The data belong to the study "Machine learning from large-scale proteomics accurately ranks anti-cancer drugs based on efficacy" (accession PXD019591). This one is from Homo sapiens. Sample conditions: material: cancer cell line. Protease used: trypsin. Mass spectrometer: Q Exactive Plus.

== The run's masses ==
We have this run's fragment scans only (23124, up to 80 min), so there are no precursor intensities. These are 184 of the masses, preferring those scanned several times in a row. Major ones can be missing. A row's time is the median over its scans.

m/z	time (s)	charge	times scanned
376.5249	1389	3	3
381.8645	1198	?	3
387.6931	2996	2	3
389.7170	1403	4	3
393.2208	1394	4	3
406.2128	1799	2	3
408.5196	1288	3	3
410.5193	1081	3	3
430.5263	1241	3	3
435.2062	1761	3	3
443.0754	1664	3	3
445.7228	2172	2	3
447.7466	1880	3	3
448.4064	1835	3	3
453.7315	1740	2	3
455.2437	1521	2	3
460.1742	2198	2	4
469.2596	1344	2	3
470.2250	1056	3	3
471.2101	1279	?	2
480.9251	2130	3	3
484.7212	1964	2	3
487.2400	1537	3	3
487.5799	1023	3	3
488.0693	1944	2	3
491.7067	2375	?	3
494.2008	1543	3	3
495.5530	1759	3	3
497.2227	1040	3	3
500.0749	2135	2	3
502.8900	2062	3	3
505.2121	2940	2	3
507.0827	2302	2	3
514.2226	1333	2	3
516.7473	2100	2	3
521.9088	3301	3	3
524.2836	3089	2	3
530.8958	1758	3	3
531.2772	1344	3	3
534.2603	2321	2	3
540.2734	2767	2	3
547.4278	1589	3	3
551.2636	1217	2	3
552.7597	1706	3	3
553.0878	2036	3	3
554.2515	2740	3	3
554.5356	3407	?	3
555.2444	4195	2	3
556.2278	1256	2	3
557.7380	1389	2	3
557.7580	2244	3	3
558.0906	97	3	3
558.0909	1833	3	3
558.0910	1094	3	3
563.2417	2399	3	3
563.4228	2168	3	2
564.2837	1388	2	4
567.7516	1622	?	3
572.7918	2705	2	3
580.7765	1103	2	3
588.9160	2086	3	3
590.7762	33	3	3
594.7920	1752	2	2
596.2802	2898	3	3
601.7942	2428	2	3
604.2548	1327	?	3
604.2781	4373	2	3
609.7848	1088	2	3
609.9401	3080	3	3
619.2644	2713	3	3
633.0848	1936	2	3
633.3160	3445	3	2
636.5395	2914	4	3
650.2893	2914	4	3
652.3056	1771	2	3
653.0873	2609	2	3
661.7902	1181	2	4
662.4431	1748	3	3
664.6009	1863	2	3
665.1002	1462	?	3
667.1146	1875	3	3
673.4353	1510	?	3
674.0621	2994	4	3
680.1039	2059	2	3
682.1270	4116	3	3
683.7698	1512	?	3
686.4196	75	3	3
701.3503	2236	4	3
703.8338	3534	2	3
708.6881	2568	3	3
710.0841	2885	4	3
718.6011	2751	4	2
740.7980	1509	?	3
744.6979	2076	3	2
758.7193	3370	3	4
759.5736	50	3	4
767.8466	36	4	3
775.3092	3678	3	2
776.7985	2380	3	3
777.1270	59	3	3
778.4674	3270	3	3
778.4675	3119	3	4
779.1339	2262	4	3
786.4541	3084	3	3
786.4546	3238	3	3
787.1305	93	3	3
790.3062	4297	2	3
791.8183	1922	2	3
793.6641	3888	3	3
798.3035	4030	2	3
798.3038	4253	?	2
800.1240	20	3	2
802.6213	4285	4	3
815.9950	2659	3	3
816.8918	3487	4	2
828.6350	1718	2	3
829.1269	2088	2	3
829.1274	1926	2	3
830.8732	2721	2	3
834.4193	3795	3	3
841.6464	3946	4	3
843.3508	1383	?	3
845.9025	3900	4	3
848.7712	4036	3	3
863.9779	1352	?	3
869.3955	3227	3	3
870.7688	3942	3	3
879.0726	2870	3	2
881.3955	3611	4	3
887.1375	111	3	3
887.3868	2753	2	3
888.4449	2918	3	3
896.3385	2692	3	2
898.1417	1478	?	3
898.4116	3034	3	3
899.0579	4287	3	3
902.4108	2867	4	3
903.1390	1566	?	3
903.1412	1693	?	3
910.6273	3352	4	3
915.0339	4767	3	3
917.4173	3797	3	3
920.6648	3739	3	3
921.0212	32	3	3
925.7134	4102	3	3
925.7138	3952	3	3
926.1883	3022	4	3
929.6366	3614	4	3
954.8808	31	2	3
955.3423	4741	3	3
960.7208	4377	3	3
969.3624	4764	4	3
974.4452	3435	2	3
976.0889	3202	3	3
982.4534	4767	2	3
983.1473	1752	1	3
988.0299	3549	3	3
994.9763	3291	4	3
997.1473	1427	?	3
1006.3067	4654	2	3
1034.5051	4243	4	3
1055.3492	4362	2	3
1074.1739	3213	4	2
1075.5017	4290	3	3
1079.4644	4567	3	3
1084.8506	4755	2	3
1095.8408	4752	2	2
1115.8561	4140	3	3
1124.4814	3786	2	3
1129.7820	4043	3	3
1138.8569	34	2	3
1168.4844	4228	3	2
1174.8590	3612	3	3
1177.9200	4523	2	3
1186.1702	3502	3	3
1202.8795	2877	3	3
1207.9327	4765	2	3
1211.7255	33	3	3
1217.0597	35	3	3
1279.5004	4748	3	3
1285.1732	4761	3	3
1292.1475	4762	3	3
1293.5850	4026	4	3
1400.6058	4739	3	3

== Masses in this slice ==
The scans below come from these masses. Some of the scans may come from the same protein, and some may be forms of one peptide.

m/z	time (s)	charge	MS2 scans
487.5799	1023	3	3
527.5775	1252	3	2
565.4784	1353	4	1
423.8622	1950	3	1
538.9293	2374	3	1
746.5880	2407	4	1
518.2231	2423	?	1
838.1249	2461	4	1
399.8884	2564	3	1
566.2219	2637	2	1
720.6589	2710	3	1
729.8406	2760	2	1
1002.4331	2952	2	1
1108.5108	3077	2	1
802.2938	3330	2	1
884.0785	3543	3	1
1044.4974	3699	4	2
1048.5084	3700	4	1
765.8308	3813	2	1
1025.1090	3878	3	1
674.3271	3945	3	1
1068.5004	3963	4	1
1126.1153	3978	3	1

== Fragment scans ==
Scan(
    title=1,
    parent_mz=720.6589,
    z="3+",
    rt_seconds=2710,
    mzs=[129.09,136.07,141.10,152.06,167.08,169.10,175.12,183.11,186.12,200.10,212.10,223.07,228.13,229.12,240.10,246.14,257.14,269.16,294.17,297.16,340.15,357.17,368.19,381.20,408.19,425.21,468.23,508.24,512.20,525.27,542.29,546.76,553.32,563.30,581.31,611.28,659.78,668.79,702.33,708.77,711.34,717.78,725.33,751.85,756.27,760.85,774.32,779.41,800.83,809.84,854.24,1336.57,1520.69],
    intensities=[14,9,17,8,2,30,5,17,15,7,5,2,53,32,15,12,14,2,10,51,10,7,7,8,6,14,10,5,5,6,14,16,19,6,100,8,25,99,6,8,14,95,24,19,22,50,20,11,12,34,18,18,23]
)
Suggested sequence: RHSSLPTES[+79.9663]DEDIAPAQQV 95%
Protein: AP-3 complex subunit delta-1 (AP3D1, O14617)
Marked peaks: internal AP-CO = 141.10, internal AP = 169.10, internal AQ = 200.10, y2-H2O+ = 228.13, y2-NH3+ = 229.12, y2+ = 246.14, b2+ = 294.17, internal PAQ = 297.16, y3-NH3+ = 357.17, internal APAQ = 368.19, b3+ = 381.20, internal HSSL = 425.21, b4+ = 468.23, y5-NH3+ = 525.27, y5+ = 542.29, b10-H3PO4++ = 546.76, a5+ = 553.32, b5-H2O+ = 563.30, b5+ = 581.31, b11-H3PO4++ = 611.28, b12-H3PO4++ = 668.79, b12-H2O++ = 708.77, b12++ = 717.78, b13-H3PO4++ = 725.33, b14-H3PO4++ = 760.85, b13++ = 774.32, b7+ = 779.41, b14-H2O++ = 800.83, b14++ = 809.84, b12-H3PO4+ = 1336.57, b14-H3PO4+ = 1520.69

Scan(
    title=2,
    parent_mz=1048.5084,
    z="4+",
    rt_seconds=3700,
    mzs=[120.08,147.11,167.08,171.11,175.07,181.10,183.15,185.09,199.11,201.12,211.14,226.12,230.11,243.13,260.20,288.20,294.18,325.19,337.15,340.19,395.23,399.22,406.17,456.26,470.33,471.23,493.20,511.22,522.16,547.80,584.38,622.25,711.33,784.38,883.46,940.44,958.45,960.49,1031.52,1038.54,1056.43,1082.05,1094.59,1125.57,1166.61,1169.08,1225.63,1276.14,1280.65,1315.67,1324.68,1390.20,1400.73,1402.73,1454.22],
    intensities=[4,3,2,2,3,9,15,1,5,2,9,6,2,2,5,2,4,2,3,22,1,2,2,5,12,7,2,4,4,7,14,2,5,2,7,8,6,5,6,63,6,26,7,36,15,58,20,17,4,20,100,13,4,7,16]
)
Suggested sequence: SSS[+79.9663]PTSSLTQPIEM[+15.9949]PTLSSSPTEERPTVGPGQQDNPLLK with an M+1 precursor 70%; else SSSPT[+79.9663]SSLTQPIEM[+15.9949]PTLSSSPTEERPTVGPGQQDNPLLK with an M+1 precursor 5%; else other 25%
Protein: Lysine-specific demethylase 3B (KDM3B, Q7LBC6), if the peptide is right
Marked peaks, assuming the first: y1+ = 147.11, internal SP-H2O = 167.08, internal PT-CO = 171.11, b2+ = 175.07, internal PT-H2O = 181.10, internal PI-CO = 183.15, internal SP = 185.09, internal PT = 199.11, internal SL = 201.12, internal PI = 211.14, internal QP = 226.12, internal TQ = 230.11, internal IE = 243.13, y2+ = 260.20, internal NPL = 325.19, internal PIE = 340.19, internal PTLS = 399.22, y4+ = 470.33, b5-H2O+ = 522.16, y5+ = 584.38, y25+++ = 883.46, b10-H3PO4+ = 958.45, y19++ = 1038.54, b10+ = 1056.43, y20++ = 1082.05, y21++ = 1125.57, y11+ = 1166.61, y22++ = 1169.08, y23++ = 1225.63, y24++ = 1276.14, y25-H2O++ = 1315.67, y25++ = 1324.68

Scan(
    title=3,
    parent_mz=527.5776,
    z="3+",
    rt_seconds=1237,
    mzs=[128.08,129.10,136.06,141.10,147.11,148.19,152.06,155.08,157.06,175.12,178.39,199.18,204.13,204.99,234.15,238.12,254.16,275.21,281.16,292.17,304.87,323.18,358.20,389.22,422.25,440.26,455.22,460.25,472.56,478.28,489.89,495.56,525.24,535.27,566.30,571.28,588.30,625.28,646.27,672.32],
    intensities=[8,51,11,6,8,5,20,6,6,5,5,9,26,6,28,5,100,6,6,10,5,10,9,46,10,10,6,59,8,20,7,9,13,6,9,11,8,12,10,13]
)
Suggested sequence: RPS[+79.9663]VGSQSNQAGQGK 35%; else RPSVGSQS[+79.9663]NQAGQGK 30%; else RPSVGS[+79.9663]QSNQAGQGK 30%
Protein: Histone lysine demethylase PHF8 (PHF8, Q9UPP1)
Marked peaks, assuming the first: y1-H2O+ = 129.10, y1+ = 147.11, y2+ = 204.13, b2+ = 254.16, b3-H3PO4+ = 323.18, y4+ = 389.22, b4-H3PO4+ = 422.25, y5+ = 460.25, b6-H3PO4+ = 566.30, y6-NH3+ = 571.28, b6-H2O+ = 646.27

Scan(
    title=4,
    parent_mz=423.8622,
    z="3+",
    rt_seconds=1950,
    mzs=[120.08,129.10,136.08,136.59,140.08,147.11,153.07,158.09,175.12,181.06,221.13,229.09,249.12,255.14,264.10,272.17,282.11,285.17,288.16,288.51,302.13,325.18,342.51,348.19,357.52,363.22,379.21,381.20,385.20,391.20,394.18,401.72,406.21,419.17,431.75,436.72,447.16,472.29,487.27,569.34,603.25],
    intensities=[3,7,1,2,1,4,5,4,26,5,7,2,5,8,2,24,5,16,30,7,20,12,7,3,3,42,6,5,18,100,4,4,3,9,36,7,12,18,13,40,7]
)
Suggested sequence: [-17.0265]-QS[+79.9663]EHRPSLPR 99%
Protein: Inositol 1,4,5-triphosphate receptor associated 2 (IRAG2, Q12912)
Marked peaks: y2++ = 136.59, y1-NH3+ = 158.09, y1+ = 175.12, b2-H3PO4+ = 181.06, y2-NH3+ = 255.14, y2+ = 272.17, y5++ = 285.17, b5-H3PO4++ = 302.13, y6++ = 363.22, precursor-H3PO4+++ = 391.20, b7-H3PO4++ = 394.18, y7++ = 431.75, b4-H3PO4+ = 447.16, y4+ = 472.29, y8-H2O++ = 487.27, y5+ = 569.34

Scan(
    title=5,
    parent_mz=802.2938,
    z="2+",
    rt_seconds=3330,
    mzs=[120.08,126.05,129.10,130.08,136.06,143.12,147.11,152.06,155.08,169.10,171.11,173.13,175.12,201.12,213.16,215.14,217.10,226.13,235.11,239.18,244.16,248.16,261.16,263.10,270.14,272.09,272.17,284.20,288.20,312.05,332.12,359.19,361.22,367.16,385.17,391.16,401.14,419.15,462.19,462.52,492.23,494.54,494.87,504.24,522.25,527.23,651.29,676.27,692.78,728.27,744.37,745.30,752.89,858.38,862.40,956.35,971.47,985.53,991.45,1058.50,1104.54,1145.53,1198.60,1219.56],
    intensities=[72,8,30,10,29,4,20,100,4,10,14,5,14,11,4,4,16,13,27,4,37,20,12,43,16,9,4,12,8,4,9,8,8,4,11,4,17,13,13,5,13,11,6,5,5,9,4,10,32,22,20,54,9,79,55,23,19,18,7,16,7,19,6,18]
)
Suggested sequence: FDSSLLS[+79.9663]S[+79.9663]DDETK 85%; else FDSS[+79.9663]LLSS[+79.9663]DDETK 5%
Protein: DNA excision repair protein ERCC-5 (ERCC5, P28715)
Marked peaks, assuming the first: imm. F = 120.08, y1-H2O+ = 129.10, y1-NH3+ = 130.08, y1+ = 147.11, a2+ = 235.11, y2+ = 248.16, b2+ = 263.10, b3-H2O+ = 332.12, y3-H2O+ = 359.19, b4-H2O+ = 419.15, y4+ = 492.23, y6-H3PO4+ = 676.27, y8-H3PO4+ = 956.35

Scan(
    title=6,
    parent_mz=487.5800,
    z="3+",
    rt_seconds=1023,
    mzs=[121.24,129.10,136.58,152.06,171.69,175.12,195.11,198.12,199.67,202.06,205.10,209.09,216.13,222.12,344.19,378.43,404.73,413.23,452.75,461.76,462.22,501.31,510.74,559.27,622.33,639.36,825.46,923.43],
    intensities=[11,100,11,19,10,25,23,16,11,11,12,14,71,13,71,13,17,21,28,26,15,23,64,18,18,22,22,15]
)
Suggested sequence: SKQPPPASS[+79.9663]PTKR 75%; else SKQPPPAS[+79.9663]SPTKR 25%
Protein: Beta/gamma crystallin domain-containing protein 1 (CRYBG1, Q9Y4K1)
Marked peaks, assuming the first: y1+ = 175.12, internal PP = 195.11, b2-H2O+ = 198.12, b2+ = 216.13, b3+ = 344.19, y8-H3PO4++ = 413.23, y9-H3PO4++ = 461.76, y8++ = 462.22, y4+ = 501.31, y9++ = 510.74, y10++ = 559.27, y8-H3PO4+ = 825.46, y8+ = 923.43

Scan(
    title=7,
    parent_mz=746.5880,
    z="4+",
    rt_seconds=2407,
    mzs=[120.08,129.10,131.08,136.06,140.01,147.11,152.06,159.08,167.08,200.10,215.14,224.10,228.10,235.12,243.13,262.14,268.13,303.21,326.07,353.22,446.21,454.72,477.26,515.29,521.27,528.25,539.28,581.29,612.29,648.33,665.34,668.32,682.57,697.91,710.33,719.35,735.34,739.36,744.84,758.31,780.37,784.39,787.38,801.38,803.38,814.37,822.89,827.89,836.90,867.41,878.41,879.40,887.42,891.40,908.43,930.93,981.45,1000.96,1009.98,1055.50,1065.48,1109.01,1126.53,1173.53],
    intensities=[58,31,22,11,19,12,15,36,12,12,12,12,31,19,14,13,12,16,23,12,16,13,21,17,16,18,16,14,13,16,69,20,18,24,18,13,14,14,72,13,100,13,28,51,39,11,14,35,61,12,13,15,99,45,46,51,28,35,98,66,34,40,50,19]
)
Suggested sequence: SAS[+79.9663]PTIEAQGTSPAHDNIAFQDSTSKDK 98%
Protein: Inositol 1,4,5-triphosphate receptor associated 2 (IRAG2, Q12912)
Marked peaks: imm. F = 120.08, y1-H2O+ = 129.10, a2+ = 131.08, y1+ = 147.11, b2+ = 159.08, internal AQ = 200.10, internal TI = 215.14, b3-H3PO4+ = 228.10, internal IE = 243.13, y2+ = 262.14, b3+ = 326.07, y8-NH3++ = 446.21, y8++ = 454.72, y4+ = 477.26, y9++ = 528.25, b6-H3PO4+ = 539.28, y6+ = 665.34, b7-H3PO4+ = 668.32, b8-H3PO4+ = 739.36, y7+ = 780.37, y14++ = 803.38, b9-H3PO4+ = 867.41, y16-H2O++ = 878.41, y16++ = 887.42, y8-NH3+ = 891.40, y8+ = 908.43, y17++ = 930.93, y18++ = 981.45, y19-H2O++ = 1000.96, y19++ = 1009.98, y9+ = 1055.50, y20-NH3++ = 1065.48, y10+ = 1126.53

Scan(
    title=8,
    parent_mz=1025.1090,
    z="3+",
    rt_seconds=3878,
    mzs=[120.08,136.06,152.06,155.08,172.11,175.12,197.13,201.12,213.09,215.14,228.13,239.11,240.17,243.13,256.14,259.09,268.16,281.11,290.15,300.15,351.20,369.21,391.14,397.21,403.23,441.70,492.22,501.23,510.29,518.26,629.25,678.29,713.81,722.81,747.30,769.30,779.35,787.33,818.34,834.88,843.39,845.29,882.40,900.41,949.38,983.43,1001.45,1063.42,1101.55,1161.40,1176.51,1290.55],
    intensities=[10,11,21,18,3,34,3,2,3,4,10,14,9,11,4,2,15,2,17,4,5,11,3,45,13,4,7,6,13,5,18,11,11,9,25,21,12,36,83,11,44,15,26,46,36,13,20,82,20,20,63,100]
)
Suggested sequence: HTSSTDGTITSSDPGLEILNMAS[+79.9663]C[+57.0215]DLDR 99%
Protein: Inositol 1,4,5-triphosphate receptor associated 2 (IRAG2, Q12912)
Marked peaks: internal PG = 155.08, y1+ = 175.12, internal TI-H2O = 197.13, internal DP = 213.09, internal TI = 215.14, internal LN = 228.13, b2+ = 239.11, internal LE = 243.13, internal PGL = 268.16, y2+ = 290.15, internal GLE = 300.15, internal SSTD = 391.14, internal PGLE = 397.21, y3+ = 403.23, b9-H2O++ = 441.70, b10-H2O++ = 492.22, b10++ = 501.23, internal PGLEI = 510.29, y4+ = 518.26, b6+ = 629.25, y5+ = 678.29, b15-H2O++ = 713.81, b15++ = 722.81, y6-H3PO4+ = 747.30, b8-H2O+ = 769.30, b16++ = 779.35, b8+ = 787.33, y7-H3PO4+ = 818.34, b17-H2O++ = 834.88, y6+ = 845.29, b9-H2O+ = 882.40, b9+ = 900.41, y8-H3PO4+ = 949.38, b10-H2O+ = 983.43, b10+ = 1001.45, y9-H3PO4+ = 1063.42, y9+ = 1161.40, y10-H3PO4+ = 1176.51, b13+ = 1290.55

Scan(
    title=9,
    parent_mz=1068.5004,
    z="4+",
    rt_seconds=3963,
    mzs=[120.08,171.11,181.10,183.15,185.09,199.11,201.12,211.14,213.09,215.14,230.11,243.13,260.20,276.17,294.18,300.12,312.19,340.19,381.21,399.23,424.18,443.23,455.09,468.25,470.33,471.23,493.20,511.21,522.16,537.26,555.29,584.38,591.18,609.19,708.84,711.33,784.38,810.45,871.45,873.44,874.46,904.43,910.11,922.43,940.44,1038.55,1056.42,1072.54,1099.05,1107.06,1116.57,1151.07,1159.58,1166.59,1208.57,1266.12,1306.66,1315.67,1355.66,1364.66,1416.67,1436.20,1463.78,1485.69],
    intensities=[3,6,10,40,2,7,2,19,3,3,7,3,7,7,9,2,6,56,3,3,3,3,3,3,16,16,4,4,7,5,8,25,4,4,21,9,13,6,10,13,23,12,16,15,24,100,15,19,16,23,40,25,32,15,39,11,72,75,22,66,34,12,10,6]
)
Suggested sequence: SSS[+79.9663]PTSSLTQPIEM[+15.9949]PTLSSS[+79.9663]PTEERPTVGPGQQDNPLLK with an M+1 precursor 45%; else SS[+79.9663]SPTSSLTQPIEM[+15.9949]PTLSSS[+79.9663]PTEERPTVGPGQQDNPLLK with an M+1 precursor 10%; else S[+79.9663]SSPTSSLTQPIEM[+15.9949]PTLSSS[+79.9663]PTEERPTVGPGQQDNPLLK with an M+1 precursor 10%; else other 35%
Protein: Lysine-specific demethylase 3B (KDM3B, Q7LBC6), if the peptide is right
Marked peaks, assuming the first: y2+ = 260.20, internal PTL-H2O = 294.18, internal PTL = 312.19, internal PIE = 340.19, internal PTLS = 399.23, internal QPIE = 468.25, y4+ = 470.33, b5-H2O+ = 522.16, y10++ = 555.29, y5+ = 584.38, b6-H2O+ = 609.19, y15++ = 810.45, y25+++ = 910.11, y19++ = 1038.55, b10+ = 1056.42, y21-H3PO4++ = 1116.57, y25-H3PO4++ = 1315.67, y25-H2O++ = 1355.66, y25++ = 1364.66, y14+ = 1463.78

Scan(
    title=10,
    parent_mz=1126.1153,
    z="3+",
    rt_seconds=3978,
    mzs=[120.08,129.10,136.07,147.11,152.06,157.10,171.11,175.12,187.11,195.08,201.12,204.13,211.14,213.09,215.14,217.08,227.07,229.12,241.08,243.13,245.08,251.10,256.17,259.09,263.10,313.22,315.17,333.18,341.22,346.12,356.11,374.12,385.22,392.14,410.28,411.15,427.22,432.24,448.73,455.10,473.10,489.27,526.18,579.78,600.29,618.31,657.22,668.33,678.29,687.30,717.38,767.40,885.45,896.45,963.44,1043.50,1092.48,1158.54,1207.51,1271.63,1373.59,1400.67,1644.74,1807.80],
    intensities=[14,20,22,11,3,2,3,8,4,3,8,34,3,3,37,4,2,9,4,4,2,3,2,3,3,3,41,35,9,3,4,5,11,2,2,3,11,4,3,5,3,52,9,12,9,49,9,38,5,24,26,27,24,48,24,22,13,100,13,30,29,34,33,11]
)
Suggested sequence: VREPGEVEFDIEEDYT[+79.9663]T[+79.9663]DEDMVEGVEGK 60%; else VREPGEVEFDIEEDY[+79.9663]T[+79.9663]TDEDMVEGVEGK 25%; else VREPGEVEFDIEEDY[+79.9663]TT[+79.9663]DEDMVEGVEGK 15%
Protein: Histone lysine demethylase PHF8 (PHF8, Q9UPP1)
Marked peaks, assuming the first: b2-NH3++ = 120.08, y1-H2O+ = 129.10, imm. Y = 136.07, y1+ = 147.11, internal GV = 157.10, y2-NH3+ = 187.11, internal EV-CO = 201.12, y2+ = 204.13, internal IE-CO = 215.14, internal ED-CO = 217.08, internal ED-H2O = 227.07, internal EV = 229.12, internal EE-H2O = 241.08, internal IE = 243.13, internal ED = 245.08, b2+ = 256.17, internal EE = 259.09, internal FD = 263.10, y3-H2O+ = 315.17, y3+ = 333.18, b3+ = 385.22, internal EFD = 392.14, y4+ = 432.24, b8++ = 448.73, y5+ = 489.27, b10++ = 579.78, y6-H2O+ = 600.29, y6+ = 618.31, b6+ = 668.33, y7+ = 717.38, b7+ = 767.40, b8+ = 896.45, y9+ = 963.44, b9+ = 1043.50, y10+ = 1092.48, b10+ = 1158.54, y11+ = 1207.51, b11+ = 1271.63, b12+ = 1400.67, b14+ = 1644.74, b15+ = 1807.80

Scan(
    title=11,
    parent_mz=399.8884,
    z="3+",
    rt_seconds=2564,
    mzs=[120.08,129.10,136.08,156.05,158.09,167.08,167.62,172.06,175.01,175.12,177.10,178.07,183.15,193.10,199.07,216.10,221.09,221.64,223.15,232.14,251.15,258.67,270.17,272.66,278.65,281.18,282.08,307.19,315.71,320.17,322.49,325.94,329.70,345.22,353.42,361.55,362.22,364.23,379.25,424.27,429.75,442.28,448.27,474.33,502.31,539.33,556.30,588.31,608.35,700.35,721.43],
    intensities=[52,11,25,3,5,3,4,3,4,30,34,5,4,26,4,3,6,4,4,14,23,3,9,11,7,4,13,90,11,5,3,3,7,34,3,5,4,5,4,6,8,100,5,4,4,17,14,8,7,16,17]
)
Suggested sequence: KLHLS[+79.9663]PPLGR 99%
Protein: Microtubule-associated serine/threonine-protein kinase 2 (MAST2, Q6P0Q8)
Marked peaks: y1-NH3+ = 158.09, y1+ = 175.12, y4++ = 221.64, y2+ = 232.14, y5++ = 270.17, b5-H3PO4++ = 281.18, b6-H3PO4++ = 329.70, y3+ = 345.22, b3-NH3+ = 362.22, internal LHL = 364.23, b3+ = 379.25, y4-H2O+ = 424.27, y8-H3PO4++ = 429.75, y4+ = 442.28, y5+ = 539.33, y6-H3PO4+ = 608.35, y7-H3PO4+ = 721.43

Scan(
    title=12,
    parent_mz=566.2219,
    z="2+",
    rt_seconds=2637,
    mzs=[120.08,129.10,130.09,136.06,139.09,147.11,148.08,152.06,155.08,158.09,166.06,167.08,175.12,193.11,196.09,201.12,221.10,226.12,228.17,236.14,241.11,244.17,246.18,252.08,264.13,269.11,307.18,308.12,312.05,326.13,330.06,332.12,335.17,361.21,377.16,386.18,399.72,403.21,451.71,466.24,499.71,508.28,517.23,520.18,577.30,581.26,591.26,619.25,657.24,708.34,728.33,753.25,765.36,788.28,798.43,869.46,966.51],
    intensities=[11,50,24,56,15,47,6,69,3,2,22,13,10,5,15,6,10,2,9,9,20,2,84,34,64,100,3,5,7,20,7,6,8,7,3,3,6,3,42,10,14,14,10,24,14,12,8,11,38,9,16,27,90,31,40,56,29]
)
Suggested sequence: MHGMS[+79.9663]FDVK 99%
Protein: DNA excision repair protein ERCC-5 (ERCC5, P28715)
Marked peaks: imm. F = 120.08, y1-H2O+ = 129.10, y1-NH3+ = 130.09, y1+ = 147.11, y2-H2O+ = 228.17, a2+ = 241.11, y2+ = 246.18, b2+ = 269.11, b3-H2O+ = 308.12, b3+ = 326.13, y3+ = 361.21, y8-H3PO4++ = 451.71, y4+ = 508.28, y5-H3PO4+ = 577.30, y6-H3PO4+ = 708.34, y7-H3PO4+ = 765.36, b7-H3PO4+ = 788.28

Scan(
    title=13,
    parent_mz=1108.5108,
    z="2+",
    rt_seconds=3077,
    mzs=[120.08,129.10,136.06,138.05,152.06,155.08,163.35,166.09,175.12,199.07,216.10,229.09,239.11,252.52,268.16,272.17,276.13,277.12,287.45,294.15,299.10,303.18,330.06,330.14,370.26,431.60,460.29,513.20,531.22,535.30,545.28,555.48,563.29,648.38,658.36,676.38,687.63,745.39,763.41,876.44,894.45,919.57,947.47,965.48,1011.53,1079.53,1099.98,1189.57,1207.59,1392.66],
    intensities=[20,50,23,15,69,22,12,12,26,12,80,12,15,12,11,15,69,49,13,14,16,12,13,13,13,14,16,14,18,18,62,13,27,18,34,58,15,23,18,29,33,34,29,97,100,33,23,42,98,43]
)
Suggested sequence: HTGPGLLSMANQGQNTNNSQF 99%
Protein: E3 SUMO-protein ligase RanBP2 (RANBP2, P49792)
Marked peaks: imm. F = 120.08, internal GP = 155.08, y1+ = 166.09, internal NT = 216.10, internal NN = 229.09, b2+ = 239.11, internal PGL = 268.16, y2-NH3+ = 277.12, y2+ = 294.15, internal NTN = 330.14, a6+ = 535.30, b6-H2O+ = 545.28, b6+ = 563.29, a7+ = 648.38, b7-H2O+ = 658.36, b7+ = 676.38, b8-H2O+ = 745.39, b8+ = 763.41, b9-H2O+ = 876.44, b9+ = 894.45, b10-H2O+ = 947.47, b10+ = 965.48, b11+ = 1079.53, precursor-NH3++ = 1099.98, b12-H2O+ = 1189.57, b12+ = 1207.59, b14+ = 1392.66

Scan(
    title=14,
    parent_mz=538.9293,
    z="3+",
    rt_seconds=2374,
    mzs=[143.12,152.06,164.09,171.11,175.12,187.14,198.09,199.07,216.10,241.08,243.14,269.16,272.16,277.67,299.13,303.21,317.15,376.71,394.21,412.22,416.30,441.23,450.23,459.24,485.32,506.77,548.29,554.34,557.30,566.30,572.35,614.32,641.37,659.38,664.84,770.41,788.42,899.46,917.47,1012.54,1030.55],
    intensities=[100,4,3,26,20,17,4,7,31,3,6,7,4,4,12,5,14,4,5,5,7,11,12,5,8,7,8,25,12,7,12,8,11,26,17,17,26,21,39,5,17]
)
Suggested sequence: GITNTLEESSS[+79.9663]LKR 85%; else GITNTLEESS[+79.9663]SLKR 10%
Protein: DNA excision repair protein ERCC-5 (ERCC5, P28715)
Marked peaks, assuming the first: a2+ = 143.12, b2+ = 171.11, y1+ = 175.12, internal TN-H2O = 198.09, internal TN = 216.10, internal LE = 243.14, b3+ = 272.16, internal TNT-H2O = 299.13, y2+ = 303.21, internal TNT = 317.15, y3+ = 416.30, y8-H3PO4++ = 459.24, y4-H3PO4+ = 485.32, y10-H3PO4++ = 566.30, y5-H3PO4+ = 572.35, y6-H3PO4+ = 659.38, y7-H3PO4+ = 788.42, y8-H3PO4+ = 917.47, y9-H3PO4+ = 1030.55

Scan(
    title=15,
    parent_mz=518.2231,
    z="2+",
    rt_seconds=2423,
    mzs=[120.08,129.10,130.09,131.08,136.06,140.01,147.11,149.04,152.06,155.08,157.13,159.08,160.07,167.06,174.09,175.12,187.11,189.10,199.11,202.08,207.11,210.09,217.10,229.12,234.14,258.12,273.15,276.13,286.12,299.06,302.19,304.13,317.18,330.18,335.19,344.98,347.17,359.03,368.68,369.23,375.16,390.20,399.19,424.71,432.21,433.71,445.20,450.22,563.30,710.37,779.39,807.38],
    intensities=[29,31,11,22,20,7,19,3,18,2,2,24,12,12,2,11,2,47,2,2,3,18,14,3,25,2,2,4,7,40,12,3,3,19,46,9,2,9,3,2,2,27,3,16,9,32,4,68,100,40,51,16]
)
Suggested sequence: ASS[+79.9663]FLDTSK 99%
Protein: DmX-like protein 1 (DMXL1, Q9Y485)
Marked peaks: imm. F = 120.08, y1-H2O+ = 129.10, y1-NH3+ = 130.09, a2+ = 131.08, y1+ = 147.11, b2+ = 159.08, y4-NH3++ = 217.10, internal LD = 229.12, y2+ = 234.14, y3-H2O+ = 317.18, y3+ = 335.19, b4-H3PO4+ = 375.16, y7-H3PO4++ = 390.20, y4-H2O+ = 432.21, y8-H3PO4++ = 433.71, y4+ = 450.22, y5+ = 563.30, y6+ = 710.37, y7-H3PO4+ = 779.39

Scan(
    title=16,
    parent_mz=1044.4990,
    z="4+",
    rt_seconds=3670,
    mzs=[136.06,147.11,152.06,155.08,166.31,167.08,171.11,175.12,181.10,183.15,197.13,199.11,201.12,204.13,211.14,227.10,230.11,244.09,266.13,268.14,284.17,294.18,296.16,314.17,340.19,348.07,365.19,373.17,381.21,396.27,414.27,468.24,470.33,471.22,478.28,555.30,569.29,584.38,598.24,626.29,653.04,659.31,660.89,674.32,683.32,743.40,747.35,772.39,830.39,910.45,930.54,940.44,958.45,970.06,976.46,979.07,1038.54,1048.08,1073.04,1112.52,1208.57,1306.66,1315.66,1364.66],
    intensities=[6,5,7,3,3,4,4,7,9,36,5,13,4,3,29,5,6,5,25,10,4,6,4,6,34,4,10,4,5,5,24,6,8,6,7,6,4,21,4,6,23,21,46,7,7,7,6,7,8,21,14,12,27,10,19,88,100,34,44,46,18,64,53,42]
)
Suggested sequence: SSSPTSSLTQPIEMPTLSSS[+79.9663]PTEERPTVGPGQQDNPLLK with an M+1 precursor 70%; else SSSPTSSLTQPIEMPTLS[+79.9663]SSPTEERPTVGPGQQDNPLLK with an M+1 precursor 10%; else other 20%
Protein: Lysine-specific demethylase 3B (KDM3B, Q7LBC6), if the peptide is right
Marked peaks, assuming the first: y1+ = 147.11, b3-H2O+ = 244.09, internal PIE = 340.19, internal SSPT = 373.17, y4+ = 470.33, internal PIEM = 471.22, y10++ = 555.30, y5+ = 584.38, b8+ = 747.35, b9-H2O+ = 830.39, b10-H2O+ = 958.45, b10+ = 976.46, y19++ = 1038.54, y20-H3PO4++ = 1073.04, b13+ = 1315.66, y25++ = 1364.66

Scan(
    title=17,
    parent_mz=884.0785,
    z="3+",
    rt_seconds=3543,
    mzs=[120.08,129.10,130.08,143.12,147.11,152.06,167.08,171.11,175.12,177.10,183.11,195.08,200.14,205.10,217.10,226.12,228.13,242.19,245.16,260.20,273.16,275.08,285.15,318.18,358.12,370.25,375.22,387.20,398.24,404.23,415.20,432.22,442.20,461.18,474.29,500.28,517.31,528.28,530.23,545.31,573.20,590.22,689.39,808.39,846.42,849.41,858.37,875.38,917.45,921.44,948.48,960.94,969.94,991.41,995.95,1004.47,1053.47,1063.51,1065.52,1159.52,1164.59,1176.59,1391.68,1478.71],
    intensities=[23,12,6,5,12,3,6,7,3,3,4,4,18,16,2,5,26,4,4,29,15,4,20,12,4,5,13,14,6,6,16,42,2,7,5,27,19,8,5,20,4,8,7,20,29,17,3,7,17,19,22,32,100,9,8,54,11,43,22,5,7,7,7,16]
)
Suggested sequence: FGINIPS[+79.9663]PEHSNTIDVC[+57.0215]NTVDIK 99%
Protein: E3 ubiquitin-protein ligase MSL2 (MSL2, Q9HCI7)
Marked peaks: imm. F = 120.08, y1-H2O+ = 129.10, y1-NH3+ = 130.08, internal GI-CO = 143.12, y1+ = 147.11, internal GI = 171.11, a2+ = 177.10, internal IN-CO = 200.14, b2+ = 205.10, internal IN = 228.13, y2-H2O+ = 242.19, y2+ = 260.20, internal C[+57.0215]N = 275.08, internal GIN = 285.15, b3+ = 318.18, y3+ = 375.22, internal GINI = 398.24, a4+ = 404.23, b4-NH3+ = 415.20, b4+ = 432.22, y4+ = 474.29, a5+ = 517.31, b5-NH3+ = 528.28, b5+ = 545.31, y6+ = 689.39, y14++ = 808.39, y7+ = 849.41, y16++ = 921.44, y8+ = 948.48, y18-H3PO4++ = 1004.47, y18++ = 1053.47, y9+ = 1063.51, y10+ = 1176.59, y12+ = 1391.68, y13+ = 1478.71

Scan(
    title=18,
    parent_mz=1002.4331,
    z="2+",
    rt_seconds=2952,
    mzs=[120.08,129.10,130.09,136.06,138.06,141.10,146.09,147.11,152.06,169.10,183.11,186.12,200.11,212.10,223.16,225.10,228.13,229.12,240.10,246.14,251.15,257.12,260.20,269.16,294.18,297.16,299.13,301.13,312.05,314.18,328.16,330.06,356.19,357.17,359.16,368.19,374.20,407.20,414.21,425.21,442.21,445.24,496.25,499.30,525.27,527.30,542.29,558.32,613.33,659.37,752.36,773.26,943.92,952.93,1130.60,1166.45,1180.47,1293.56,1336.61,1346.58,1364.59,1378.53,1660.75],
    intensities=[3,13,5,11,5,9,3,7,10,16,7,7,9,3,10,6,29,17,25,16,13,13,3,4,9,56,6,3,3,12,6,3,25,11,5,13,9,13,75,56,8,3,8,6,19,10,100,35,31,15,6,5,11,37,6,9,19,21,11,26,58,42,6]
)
Compared with scan 1, the neutral mass is about 156.10 Da lighter. The peaks in common include scan 1's y2+ and y5+. Shifted by that mass: scan 1's b3+ to 225.10 (b2+ here), b5+ to 425.21 (b4+ here).
Suggested sequence: HSSLPTES[+79.9663]DEDIAPAQQV 98%
Protein: AP-3 complex subunit delta-1 (AP3D1, O14617)
Marked peaks: b2+ = 225.10, y2-H2O+ = 228.13, y2-NH3+ = 229.12, y2+ = 246.14, internal PAQ = 297.16, internal AQQ = 328.16, y3-H2O+ = 356.19, internal APAQ = 368.19, y3+ = 374.20, b4-H2O+ = 407.20, b4+ = 425.21, y4+ = 445.24, y5-NH3+ = 525.27, y5+ = 542.29, y6+ = 613.33, b7+ = 752.36, b11-H3PO4+ = 1180.47, b12-H3PO4+ = 1293.56, b13-H3PO4+ = 1364.59, b16-H3PO4+ = 1660.75

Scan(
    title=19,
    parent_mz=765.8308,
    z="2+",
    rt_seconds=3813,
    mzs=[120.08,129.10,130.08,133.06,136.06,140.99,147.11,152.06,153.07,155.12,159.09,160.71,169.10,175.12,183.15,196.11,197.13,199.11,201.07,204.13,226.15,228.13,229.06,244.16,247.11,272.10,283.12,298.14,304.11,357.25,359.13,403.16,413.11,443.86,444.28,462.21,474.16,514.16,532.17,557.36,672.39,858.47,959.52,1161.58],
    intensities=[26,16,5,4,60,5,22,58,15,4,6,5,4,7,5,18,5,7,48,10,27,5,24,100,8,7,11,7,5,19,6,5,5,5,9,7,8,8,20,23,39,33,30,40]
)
Suggested sequence: AS[+79.9663]MSDTWDLSLPK 95%; else ASMS[+79.9663]DTWDLSLPK 5%
Protein: Centrosomal protein of 192 kDa (CEP192, Q8TEP8)
Marked peaks, assuming the first: y1-H2O+ = 129.10, y1-NH3+ = 130.08, y1+ = 147.11, imm. W = 159.09, y2-H2O+ = 226.15, y2+ = 244.16, b3-H3PO4+ = 272.10, internal SDT = 304.11, y3+ = 357.25, b4-H3PO4+ = 359.13, internal DTW = 403.16, y4+ = 444.28, b5-H3PO4+ = 474.16, y5+ = 557.36, y6+ = 672.39, y7+ = 858.47, y8+ = 959.52, y10+ = 1161.58

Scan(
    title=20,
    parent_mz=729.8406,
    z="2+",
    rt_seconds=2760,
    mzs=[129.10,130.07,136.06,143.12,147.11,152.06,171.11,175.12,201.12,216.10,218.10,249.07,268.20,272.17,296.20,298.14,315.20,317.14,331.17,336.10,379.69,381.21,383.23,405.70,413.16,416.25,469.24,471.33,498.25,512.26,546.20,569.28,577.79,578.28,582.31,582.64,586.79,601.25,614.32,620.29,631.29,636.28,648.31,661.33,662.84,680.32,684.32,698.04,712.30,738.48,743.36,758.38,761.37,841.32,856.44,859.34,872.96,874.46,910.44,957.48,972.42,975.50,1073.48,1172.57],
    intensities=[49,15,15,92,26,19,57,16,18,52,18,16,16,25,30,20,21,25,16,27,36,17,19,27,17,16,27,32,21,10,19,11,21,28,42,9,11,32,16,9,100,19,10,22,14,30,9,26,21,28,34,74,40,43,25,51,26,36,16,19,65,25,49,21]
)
Suggested sequence: GITNTLEESSS[+79.9663]LK 50%; else GITNTLEESS[+79.9663]SLK 35%; else GITNTLEES[+79.9663]SSLK 10%
Protein: DNA excision repair protein ERCC-5 (ERCC5, P28715)
Marked peaks, assuming the first: y1-H2O+ = 129.10, a2+ = 143.12, y1+ = 147.11, b2+ = 171.11, internal TNT = 317.14, y4-H3PO4+ = 416.25, b5-H2O+ = 469.24, y5+ = 601.25, y11-NH3++ = 636.28, y7-H3PO4+ = 761.37, y7+ = 859.34, y8+ = 972.42, y9-H3PO4+ = 975.50, y9+ = 1073.48

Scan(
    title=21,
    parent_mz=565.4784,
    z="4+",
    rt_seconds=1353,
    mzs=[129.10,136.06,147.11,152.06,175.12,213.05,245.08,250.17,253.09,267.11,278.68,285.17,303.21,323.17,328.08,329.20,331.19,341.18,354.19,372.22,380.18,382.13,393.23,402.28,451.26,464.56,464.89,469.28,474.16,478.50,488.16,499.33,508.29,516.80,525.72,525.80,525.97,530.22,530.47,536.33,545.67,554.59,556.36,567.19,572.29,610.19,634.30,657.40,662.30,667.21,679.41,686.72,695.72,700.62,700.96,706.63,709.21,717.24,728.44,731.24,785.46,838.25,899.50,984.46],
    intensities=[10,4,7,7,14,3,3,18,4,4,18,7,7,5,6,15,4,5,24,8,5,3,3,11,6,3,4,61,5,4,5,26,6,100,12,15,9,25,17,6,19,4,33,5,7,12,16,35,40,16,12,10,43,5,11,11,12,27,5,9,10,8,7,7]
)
Suggested sequence: AS[+79.9663]DDEHDEHDENGATGPVKR 99%
Protein: Lupus La protein (SSB, P05455)
Marked peaks: y1+ = 175.12, y4++ = 250.17, y5++ = 278.68, y2+ = 303.21, y6++ = 329.20, internal DEH = 382.13, y8++ = 393.23, y3+ = 402.28, y4+ = 499.33, y15+++ = 554.59, y5+ = 556.36, b10-H3PO4++ = 567.19, y11++ = 572.29, y6+ = 657.40, b13-H3PO4++ = 717.24, y7+ = 728.44, y8+ = 785.46, y9+ = 899.50

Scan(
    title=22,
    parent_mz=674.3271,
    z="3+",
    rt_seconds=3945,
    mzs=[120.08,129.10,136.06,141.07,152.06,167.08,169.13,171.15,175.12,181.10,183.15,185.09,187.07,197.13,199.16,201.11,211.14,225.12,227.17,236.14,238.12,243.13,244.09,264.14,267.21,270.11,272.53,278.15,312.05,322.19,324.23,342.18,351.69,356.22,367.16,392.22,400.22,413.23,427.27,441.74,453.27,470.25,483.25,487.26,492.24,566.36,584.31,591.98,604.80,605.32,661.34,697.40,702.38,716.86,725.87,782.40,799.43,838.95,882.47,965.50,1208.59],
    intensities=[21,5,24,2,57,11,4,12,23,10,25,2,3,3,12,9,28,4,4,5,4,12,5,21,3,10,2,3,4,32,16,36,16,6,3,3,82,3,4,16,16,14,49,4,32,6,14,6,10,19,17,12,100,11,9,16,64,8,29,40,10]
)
Suggested sequence: MPLLELGGETT[+79.9663]PPLSTER 98%
Protein: Beta/gamma crystallin domain-containing protein 1 (CRYBG1, Q9Y4K1)
Marked peaks: y1+ = 175.12, internal PL-CO = 183.15, internal GE = 187.07, a2+ = 201.11, internal PL = 211.14, internal LE-H2O = 225.12, internal LL = 227.17, internal LE = 243.13, internal GGE = 244.09, internal PLL = 324.23, b3+ = 342.18, y6++ = 351.69, internal LLE = 356.22, y7++ = 400.22, y8-H3PO4++ = 441.74, internal PLLE = 453.27, y4+ = 492.24, internal PLLEL = 566.36, b5+ = 584.31, y5+ = 605.32, b6+ = 697.40, y6+ = 702.38, y7-NH3+ = 782.40, y7+ = 799.43, y8-H3PO4+ = 882.47

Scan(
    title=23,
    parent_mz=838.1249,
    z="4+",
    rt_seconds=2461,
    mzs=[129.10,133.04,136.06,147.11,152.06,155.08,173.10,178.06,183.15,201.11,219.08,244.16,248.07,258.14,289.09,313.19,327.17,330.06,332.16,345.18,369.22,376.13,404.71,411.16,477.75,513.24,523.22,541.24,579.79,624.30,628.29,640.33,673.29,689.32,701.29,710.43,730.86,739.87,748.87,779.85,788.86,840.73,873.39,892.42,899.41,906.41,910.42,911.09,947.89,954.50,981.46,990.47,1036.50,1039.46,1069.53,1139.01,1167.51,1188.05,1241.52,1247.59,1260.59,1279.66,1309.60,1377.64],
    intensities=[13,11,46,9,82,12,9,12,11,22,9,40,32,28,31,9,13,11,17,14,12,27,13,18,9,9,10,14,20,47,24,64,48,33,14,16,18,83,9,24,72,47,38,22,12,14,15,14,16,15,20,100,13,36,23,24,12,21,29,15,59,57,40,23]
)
Suggested sequence: SGLSC[+57.0215]QVGSATSHPVSC[+57.0215]QEPIDEDQRIS[+79.9663]PK 90%
Protein: Centrosomal protein of 192 kDa (CEP192, Q8TEP8)
Marked peaks: y1-H2O+ = 129.10, imm. C(cam) = 133.04, y1+ = 147.11, y2+ = 244.16, internal SC[+57.0215] = 248.07, b3+ = 258.14, internal C[+57.0215]Q = 289.09, y3-H3PO4+ = 313.19, b4-H2O+ = 327.17, y5-NH3++ = 332.16, b4+ = 345.18, internal SC[+57.0215]Q = 376.13, y6++ = 404.71, y3+ = 411.16, y8-H3PO4++ = 477.75, y11-H3PO4++ = 640.33, y11++ = 689.32, internal PVSC[+57.0215]QE = 701.29, y6-H3PO4+ = 710.43, y23+++ = 873.39, y15-H3PO4++ = 892.42, y24+++ = 906.41, y8-H3PO4+ = 954.50, y17-H3PO4++ = 990.47, y17++ = 1039.46, y9-H3PO4+ = 1069.53, y9+ = 1167.51, y23-H3PO4++ = 1260.59, y11-H3PO4+ = 1279.66, y11+ = 1377.64

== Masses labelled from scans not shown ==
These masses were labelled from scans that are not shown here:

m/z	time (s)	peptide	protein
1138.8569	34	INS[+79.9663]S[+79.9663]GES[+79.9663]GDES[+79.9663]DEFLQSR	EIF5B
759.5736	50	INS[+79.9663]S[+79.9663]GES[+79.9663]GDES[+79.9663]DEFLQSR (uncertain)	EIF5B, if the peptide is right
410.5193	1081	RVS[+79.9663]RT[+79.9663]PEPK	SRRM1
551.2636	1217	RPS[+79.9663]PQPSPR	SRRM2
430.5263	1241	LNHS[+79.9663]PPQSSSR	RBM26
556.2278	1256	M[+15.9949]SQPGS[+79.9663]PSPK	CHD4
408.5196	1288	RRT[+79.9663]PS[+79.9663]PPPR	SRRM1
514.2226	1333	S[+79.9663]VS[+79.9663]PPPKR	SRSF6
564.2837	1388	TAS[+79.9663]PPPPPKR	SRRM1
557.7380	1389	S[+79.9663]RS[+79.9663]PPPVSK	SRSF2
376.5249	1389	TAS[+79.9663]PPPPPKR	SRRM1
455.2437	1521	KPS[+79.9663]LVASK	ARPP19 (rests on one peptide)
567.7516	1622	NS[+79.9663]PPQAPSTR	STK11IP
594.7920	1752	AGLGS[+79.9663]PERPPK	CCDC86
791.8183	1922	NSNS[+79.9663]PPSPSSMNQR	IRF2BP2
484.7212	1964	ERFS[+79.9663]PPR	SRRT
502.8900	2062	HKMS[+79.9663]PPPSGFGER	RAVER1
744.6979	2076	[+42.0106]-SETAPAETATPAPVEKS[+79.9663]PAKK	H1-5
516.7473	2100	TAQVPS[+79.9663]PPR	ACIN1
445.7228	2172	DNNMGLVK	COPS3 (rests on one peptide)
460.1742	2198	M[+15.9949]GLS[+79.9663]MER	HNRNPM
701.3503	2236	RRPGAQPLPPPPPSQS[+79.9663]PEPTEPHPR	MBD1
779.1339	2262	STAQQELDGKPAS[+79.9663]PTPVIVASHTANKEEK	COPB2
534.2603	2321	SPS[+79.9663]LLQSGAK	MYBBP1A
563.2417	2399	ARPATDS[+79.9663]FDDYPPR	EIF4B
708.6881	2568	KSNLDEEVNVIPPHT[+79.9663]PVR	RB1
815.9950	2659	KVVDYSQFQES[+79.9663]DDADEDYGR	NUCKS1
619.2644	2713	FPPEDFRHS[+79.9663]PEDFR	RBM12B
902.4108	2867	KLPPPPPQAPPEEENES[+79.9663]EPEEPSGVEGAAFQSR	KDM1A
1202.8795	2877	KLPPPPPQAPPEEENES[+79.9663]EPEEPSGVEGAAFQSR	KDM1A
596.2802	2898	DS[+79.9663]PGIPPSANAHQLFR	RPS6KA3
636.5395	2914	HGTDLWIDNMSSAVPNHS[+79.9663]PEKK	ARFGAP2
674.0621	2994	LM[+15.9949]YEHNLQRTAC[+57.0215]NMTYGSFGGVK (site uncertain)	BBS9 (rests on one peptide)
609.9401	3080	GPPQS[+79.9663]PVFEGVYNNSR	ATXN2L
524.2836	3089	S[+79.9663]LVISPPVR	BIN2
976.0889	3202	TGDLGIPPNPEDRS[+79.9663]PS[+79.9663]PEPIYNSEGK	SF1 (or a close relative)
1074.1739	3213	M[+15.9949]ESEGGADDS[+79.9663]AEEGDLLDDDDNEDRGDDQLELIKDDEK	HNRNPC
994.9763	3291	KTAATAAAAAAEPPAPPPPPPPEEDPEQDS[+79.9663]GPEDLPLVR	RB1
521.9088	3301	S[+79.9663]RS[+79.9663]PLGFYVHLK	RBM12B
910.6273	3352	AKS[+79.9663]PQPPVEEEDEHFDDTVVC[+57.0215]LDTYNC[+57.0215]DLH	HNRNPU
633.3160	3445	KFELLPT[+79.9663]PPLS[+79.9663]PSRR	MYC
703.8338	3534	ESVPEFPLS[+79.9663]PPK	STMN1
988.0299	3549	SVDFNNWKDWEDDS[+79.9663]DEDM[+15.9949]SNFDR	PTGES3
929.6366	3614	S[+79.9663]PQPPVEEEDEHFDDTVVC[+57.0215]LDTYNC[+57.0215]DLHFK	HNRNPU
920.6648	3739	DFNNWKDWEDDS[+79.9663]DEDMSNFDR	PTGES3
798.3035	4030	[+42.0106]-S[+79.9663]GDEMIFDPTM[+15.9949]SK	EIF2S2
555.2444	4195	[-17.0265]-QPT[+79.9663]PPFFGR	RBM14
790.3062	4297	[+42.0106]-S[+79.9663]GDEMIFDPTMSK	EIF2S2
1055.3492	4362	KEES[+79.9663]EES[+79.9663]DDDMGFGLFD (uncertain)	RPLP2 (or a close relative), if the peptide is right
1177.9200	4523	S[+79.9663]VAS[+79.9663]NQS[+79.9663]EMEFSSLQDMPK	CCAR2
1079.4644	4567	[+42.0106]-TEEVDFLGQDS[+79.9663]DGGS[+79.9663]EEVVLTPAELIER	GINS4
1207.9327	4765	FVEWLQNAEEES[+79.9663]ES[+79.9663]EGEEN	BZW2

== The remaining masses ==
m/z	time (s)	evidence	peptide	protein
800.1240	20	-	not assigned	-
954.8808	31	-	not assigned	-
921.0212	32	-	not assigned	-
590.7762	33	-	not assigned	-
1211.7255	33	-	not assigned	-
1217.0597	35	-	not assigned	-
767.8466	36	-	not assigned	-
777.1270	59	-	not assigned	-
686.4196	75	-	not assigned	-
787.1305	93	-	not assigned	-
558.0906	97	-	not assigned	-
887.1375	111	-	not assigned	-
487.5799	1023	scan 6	SKQPPPASS[+79.9663]PTKR (site uncertain)	CRYBG1
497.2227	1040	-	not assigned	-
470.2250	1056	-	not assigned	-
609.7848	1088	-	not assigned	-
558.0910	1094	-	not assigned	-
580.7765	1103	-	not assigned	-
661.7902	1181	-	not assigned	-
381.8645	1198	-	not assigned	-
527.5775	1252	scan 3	RPS[+79.9663]VGSQSNQAGQGK (site uncertain)	PHF8
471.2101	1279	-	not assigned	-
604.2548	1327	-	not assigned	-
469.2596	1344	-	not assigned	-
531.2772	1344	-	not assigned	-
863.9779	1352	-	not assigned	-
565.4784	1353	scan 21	AS[+79.9663]DDEHDEHDENGATGPVKR	SSB
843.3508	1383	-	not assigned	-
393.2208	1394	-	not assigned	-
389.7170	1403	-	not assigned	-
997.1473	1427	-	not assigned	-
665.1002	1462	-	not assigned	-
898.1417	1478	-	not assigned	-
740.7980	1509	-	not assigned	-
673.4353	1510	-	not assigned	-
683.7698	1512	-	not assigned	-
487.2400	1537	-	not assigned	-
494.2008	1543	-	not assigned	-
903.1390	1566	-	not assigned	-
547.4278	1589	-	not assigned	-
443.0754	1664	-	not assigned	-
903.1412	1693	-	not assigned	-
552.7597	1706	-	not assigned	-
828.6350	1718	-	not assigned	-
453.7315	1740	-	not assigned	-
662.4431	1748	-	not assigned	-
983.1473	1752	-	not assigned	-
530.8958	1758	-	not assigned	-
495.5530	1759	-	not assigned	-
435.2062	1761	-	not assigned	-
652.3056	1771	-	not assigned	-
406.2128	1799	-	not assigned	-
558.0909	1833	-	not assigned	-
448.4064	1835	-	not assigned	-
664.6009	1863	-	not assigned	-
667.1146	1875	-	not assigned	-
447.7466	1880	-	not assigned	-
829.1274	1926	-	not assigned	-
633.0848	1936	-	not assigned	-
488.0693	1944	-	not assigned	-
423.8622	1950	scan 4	[-17.0265]-QS[+79.9663]EHRPSLPR	IRAG2
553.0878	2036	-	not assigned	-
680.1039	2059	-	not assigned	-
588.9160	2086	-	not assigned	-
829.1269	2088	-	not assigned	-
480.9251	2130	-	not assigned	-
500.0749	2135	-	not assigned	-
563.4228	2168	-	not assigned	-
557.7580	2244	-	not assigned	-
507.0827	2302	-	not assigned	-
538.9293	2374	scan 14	GITNTLEESSS[+79.9663]LKR (site uncertain)	ERCC5
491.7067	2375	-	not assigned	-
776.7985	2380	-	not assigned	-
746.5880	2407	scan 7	SAS[+79.9663]PTIEAQGTSPAHDNIAFQDSTSKDK	IRAG2
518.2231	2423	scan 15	ASS[+79.9663]FLDTSK	DMXL1
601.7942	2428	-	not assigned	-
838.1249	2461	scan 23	SGLSC[+57.0215]QVGSATSHPVSC[+57.0215]QEPIDEDQRIS[+79.9663]PK	CEP192
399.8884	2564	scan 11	KLHLS[+79.9663]PPLGR	MAST2
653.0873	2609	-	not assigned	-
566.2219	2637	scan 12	MHGMS[+79.9663]FDVK	ERCC5
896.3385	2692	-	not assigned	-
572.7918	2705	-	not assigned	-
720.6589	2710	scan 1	RHSSLPTES[+79.9663]DEDIAPAQQV	AP3D1
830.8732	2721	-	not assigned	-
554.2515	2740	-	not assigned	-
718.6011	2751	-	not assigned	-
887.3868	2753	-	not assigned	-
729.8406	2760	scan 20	GITNTLEESSS[+79.9663]LK (site uncertain)	ERCC5
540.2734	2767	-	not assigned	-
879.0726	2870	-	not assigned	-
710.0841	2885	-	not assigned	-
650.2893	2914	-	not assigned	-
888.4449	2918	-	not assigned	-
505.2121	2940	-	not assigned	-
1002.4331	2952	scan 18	HSSLPTES[+79.9663]DEDIAPAQQV	AP3D1
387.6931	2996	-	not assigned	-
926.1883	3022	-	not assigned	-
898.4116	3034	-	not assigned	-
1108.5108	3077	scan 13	HTGPGLLSMANQGQNTNNSQF	RANBP2
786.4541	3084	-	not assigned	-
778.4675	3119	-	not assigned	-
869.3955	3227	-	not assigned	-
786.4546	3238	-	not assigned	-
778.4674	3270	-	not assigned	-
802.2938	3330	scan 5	FDSSLLS[+79.9663]S[+79.9663]DDETK (site uncertain)	ERCC5
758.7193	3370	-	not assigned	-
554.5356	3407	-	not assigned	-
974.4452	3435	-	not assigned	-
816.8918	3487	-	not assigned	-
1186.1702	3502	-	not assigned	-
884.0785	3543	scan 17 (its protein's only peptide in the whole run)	FGINIPS[+79.9663]PEHSNTIDVC[+57.0215]NTVDIK	MSL2 (rests on one peptide)
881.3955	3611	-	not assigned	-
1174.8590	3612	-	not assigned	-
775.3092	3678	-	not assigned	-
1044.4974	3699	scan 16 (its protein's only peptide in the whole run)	SSSPTSSLTQPIEMPTLSSS[+79.9663]PTEERPTVGPGQQDNPLLK with an M+1 precursor (uncertain)	KDM3B, if the peptide is right (rests on one peptide)
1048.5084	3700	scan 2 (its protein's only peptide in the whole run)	SSS[+79.9663]PTSSLTQPIEM[+15.9949]PTLSSSPTEERPTVGPGQQDNPLLK with an M+1 precursor (uncertain)	KDM3B, if the peptide is right (rests on one peptide)
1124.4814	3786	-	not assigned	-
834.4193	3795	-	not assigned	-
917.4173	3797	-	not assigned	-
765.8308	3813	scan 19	AS[+79.9663]MSDTWDLSLPK (site uncertain)	CEP192
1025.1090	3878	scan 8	HTSSTDGTITSSDPGLEILNMAS[+79.9663]C[+57.0215]DLDR	IRAG2
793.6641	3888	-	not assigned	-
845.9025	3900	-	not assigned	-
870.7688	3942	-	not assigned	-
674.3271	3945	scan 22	MPLLELGGETT[+79.9663]PPLSTER	CRYBG1
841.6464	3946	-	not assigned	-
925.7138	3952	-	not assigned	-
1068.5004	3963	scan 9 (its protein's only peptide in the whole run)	SSS[+79.9663]PTSSLTQPIEM[+15.9949]PTLSSS[+79.9663]PTEERPTVGPGQQDNPLLK with an M+1 precursor (only a guess)	KDM3B, if the peptide is right (rests on one peptide)
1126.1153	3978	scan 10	VREPGEVEFDIEEDYT[+79.9663]T[+79.9663]DEDMVEGVEGK (site uncertain)	PHF8
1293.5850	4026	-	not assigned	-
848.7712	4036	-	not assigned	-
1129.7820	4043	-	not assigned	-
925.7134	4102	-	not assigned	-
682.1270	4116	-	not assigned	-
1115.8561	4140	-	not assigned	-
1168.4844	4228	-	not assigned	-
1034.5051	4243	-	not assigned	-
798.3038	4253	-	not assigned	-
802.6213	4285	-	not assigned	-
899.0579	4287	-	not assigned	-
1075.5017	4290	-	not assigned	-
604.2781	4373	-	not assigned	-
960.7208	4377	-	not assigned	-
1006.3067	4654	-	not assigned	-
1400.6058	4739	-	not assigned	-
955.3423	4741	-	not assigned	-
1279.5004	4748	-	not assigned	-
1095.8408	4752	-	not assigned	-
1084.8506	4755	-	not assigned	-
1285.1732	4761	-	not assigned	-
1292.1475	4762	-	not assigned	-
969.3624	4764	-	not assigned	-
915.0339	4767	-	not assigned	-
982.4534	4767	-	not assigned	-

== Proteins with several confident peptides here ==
- Scans 1 and 18: 2 peptides of AP-3 complex subunit delta-1 (AP3D1, O14617). These scans cover residues 756-774 of its 1153 residues.
- Scans 3 and 10: 2 peptides of Histone lysine demethylase PHF8 (PHF8, Q9UPP1). These scans cover residues 690-717 and 1019-1033 of its 1060 residues.
- Scans 4, 7 and 8: 3 peptides of Inositol 1,4,5-triphosphate receptor associated 2 (IRAG2, Q12912). These scans cover residues 90-117, 129-156 and 412-421 of its 555 residues.
- Scans 5, 12, 14 and 20: 4 peptides of DNA excision repair protein ERCC-5 (ERCC5, P28715). These scans cover residues 314-322, 556-568 and 1059-1072 of its 1186 residues.
- Scans 6 and 22: 2 peptides of Beta/gamma crystallin domain-containing protein 1 (CRYBG1, Q9Y4K1). These scans cover residues 503-515 and 923-940 of its 2131 residues.
- Scans 19 and 23: 2 peptides of Centrosomal protein of 192 kDa (CEP192, Q8TEP8). These scans cover residues 803-815 and 1173-1202 of its 2537 residues.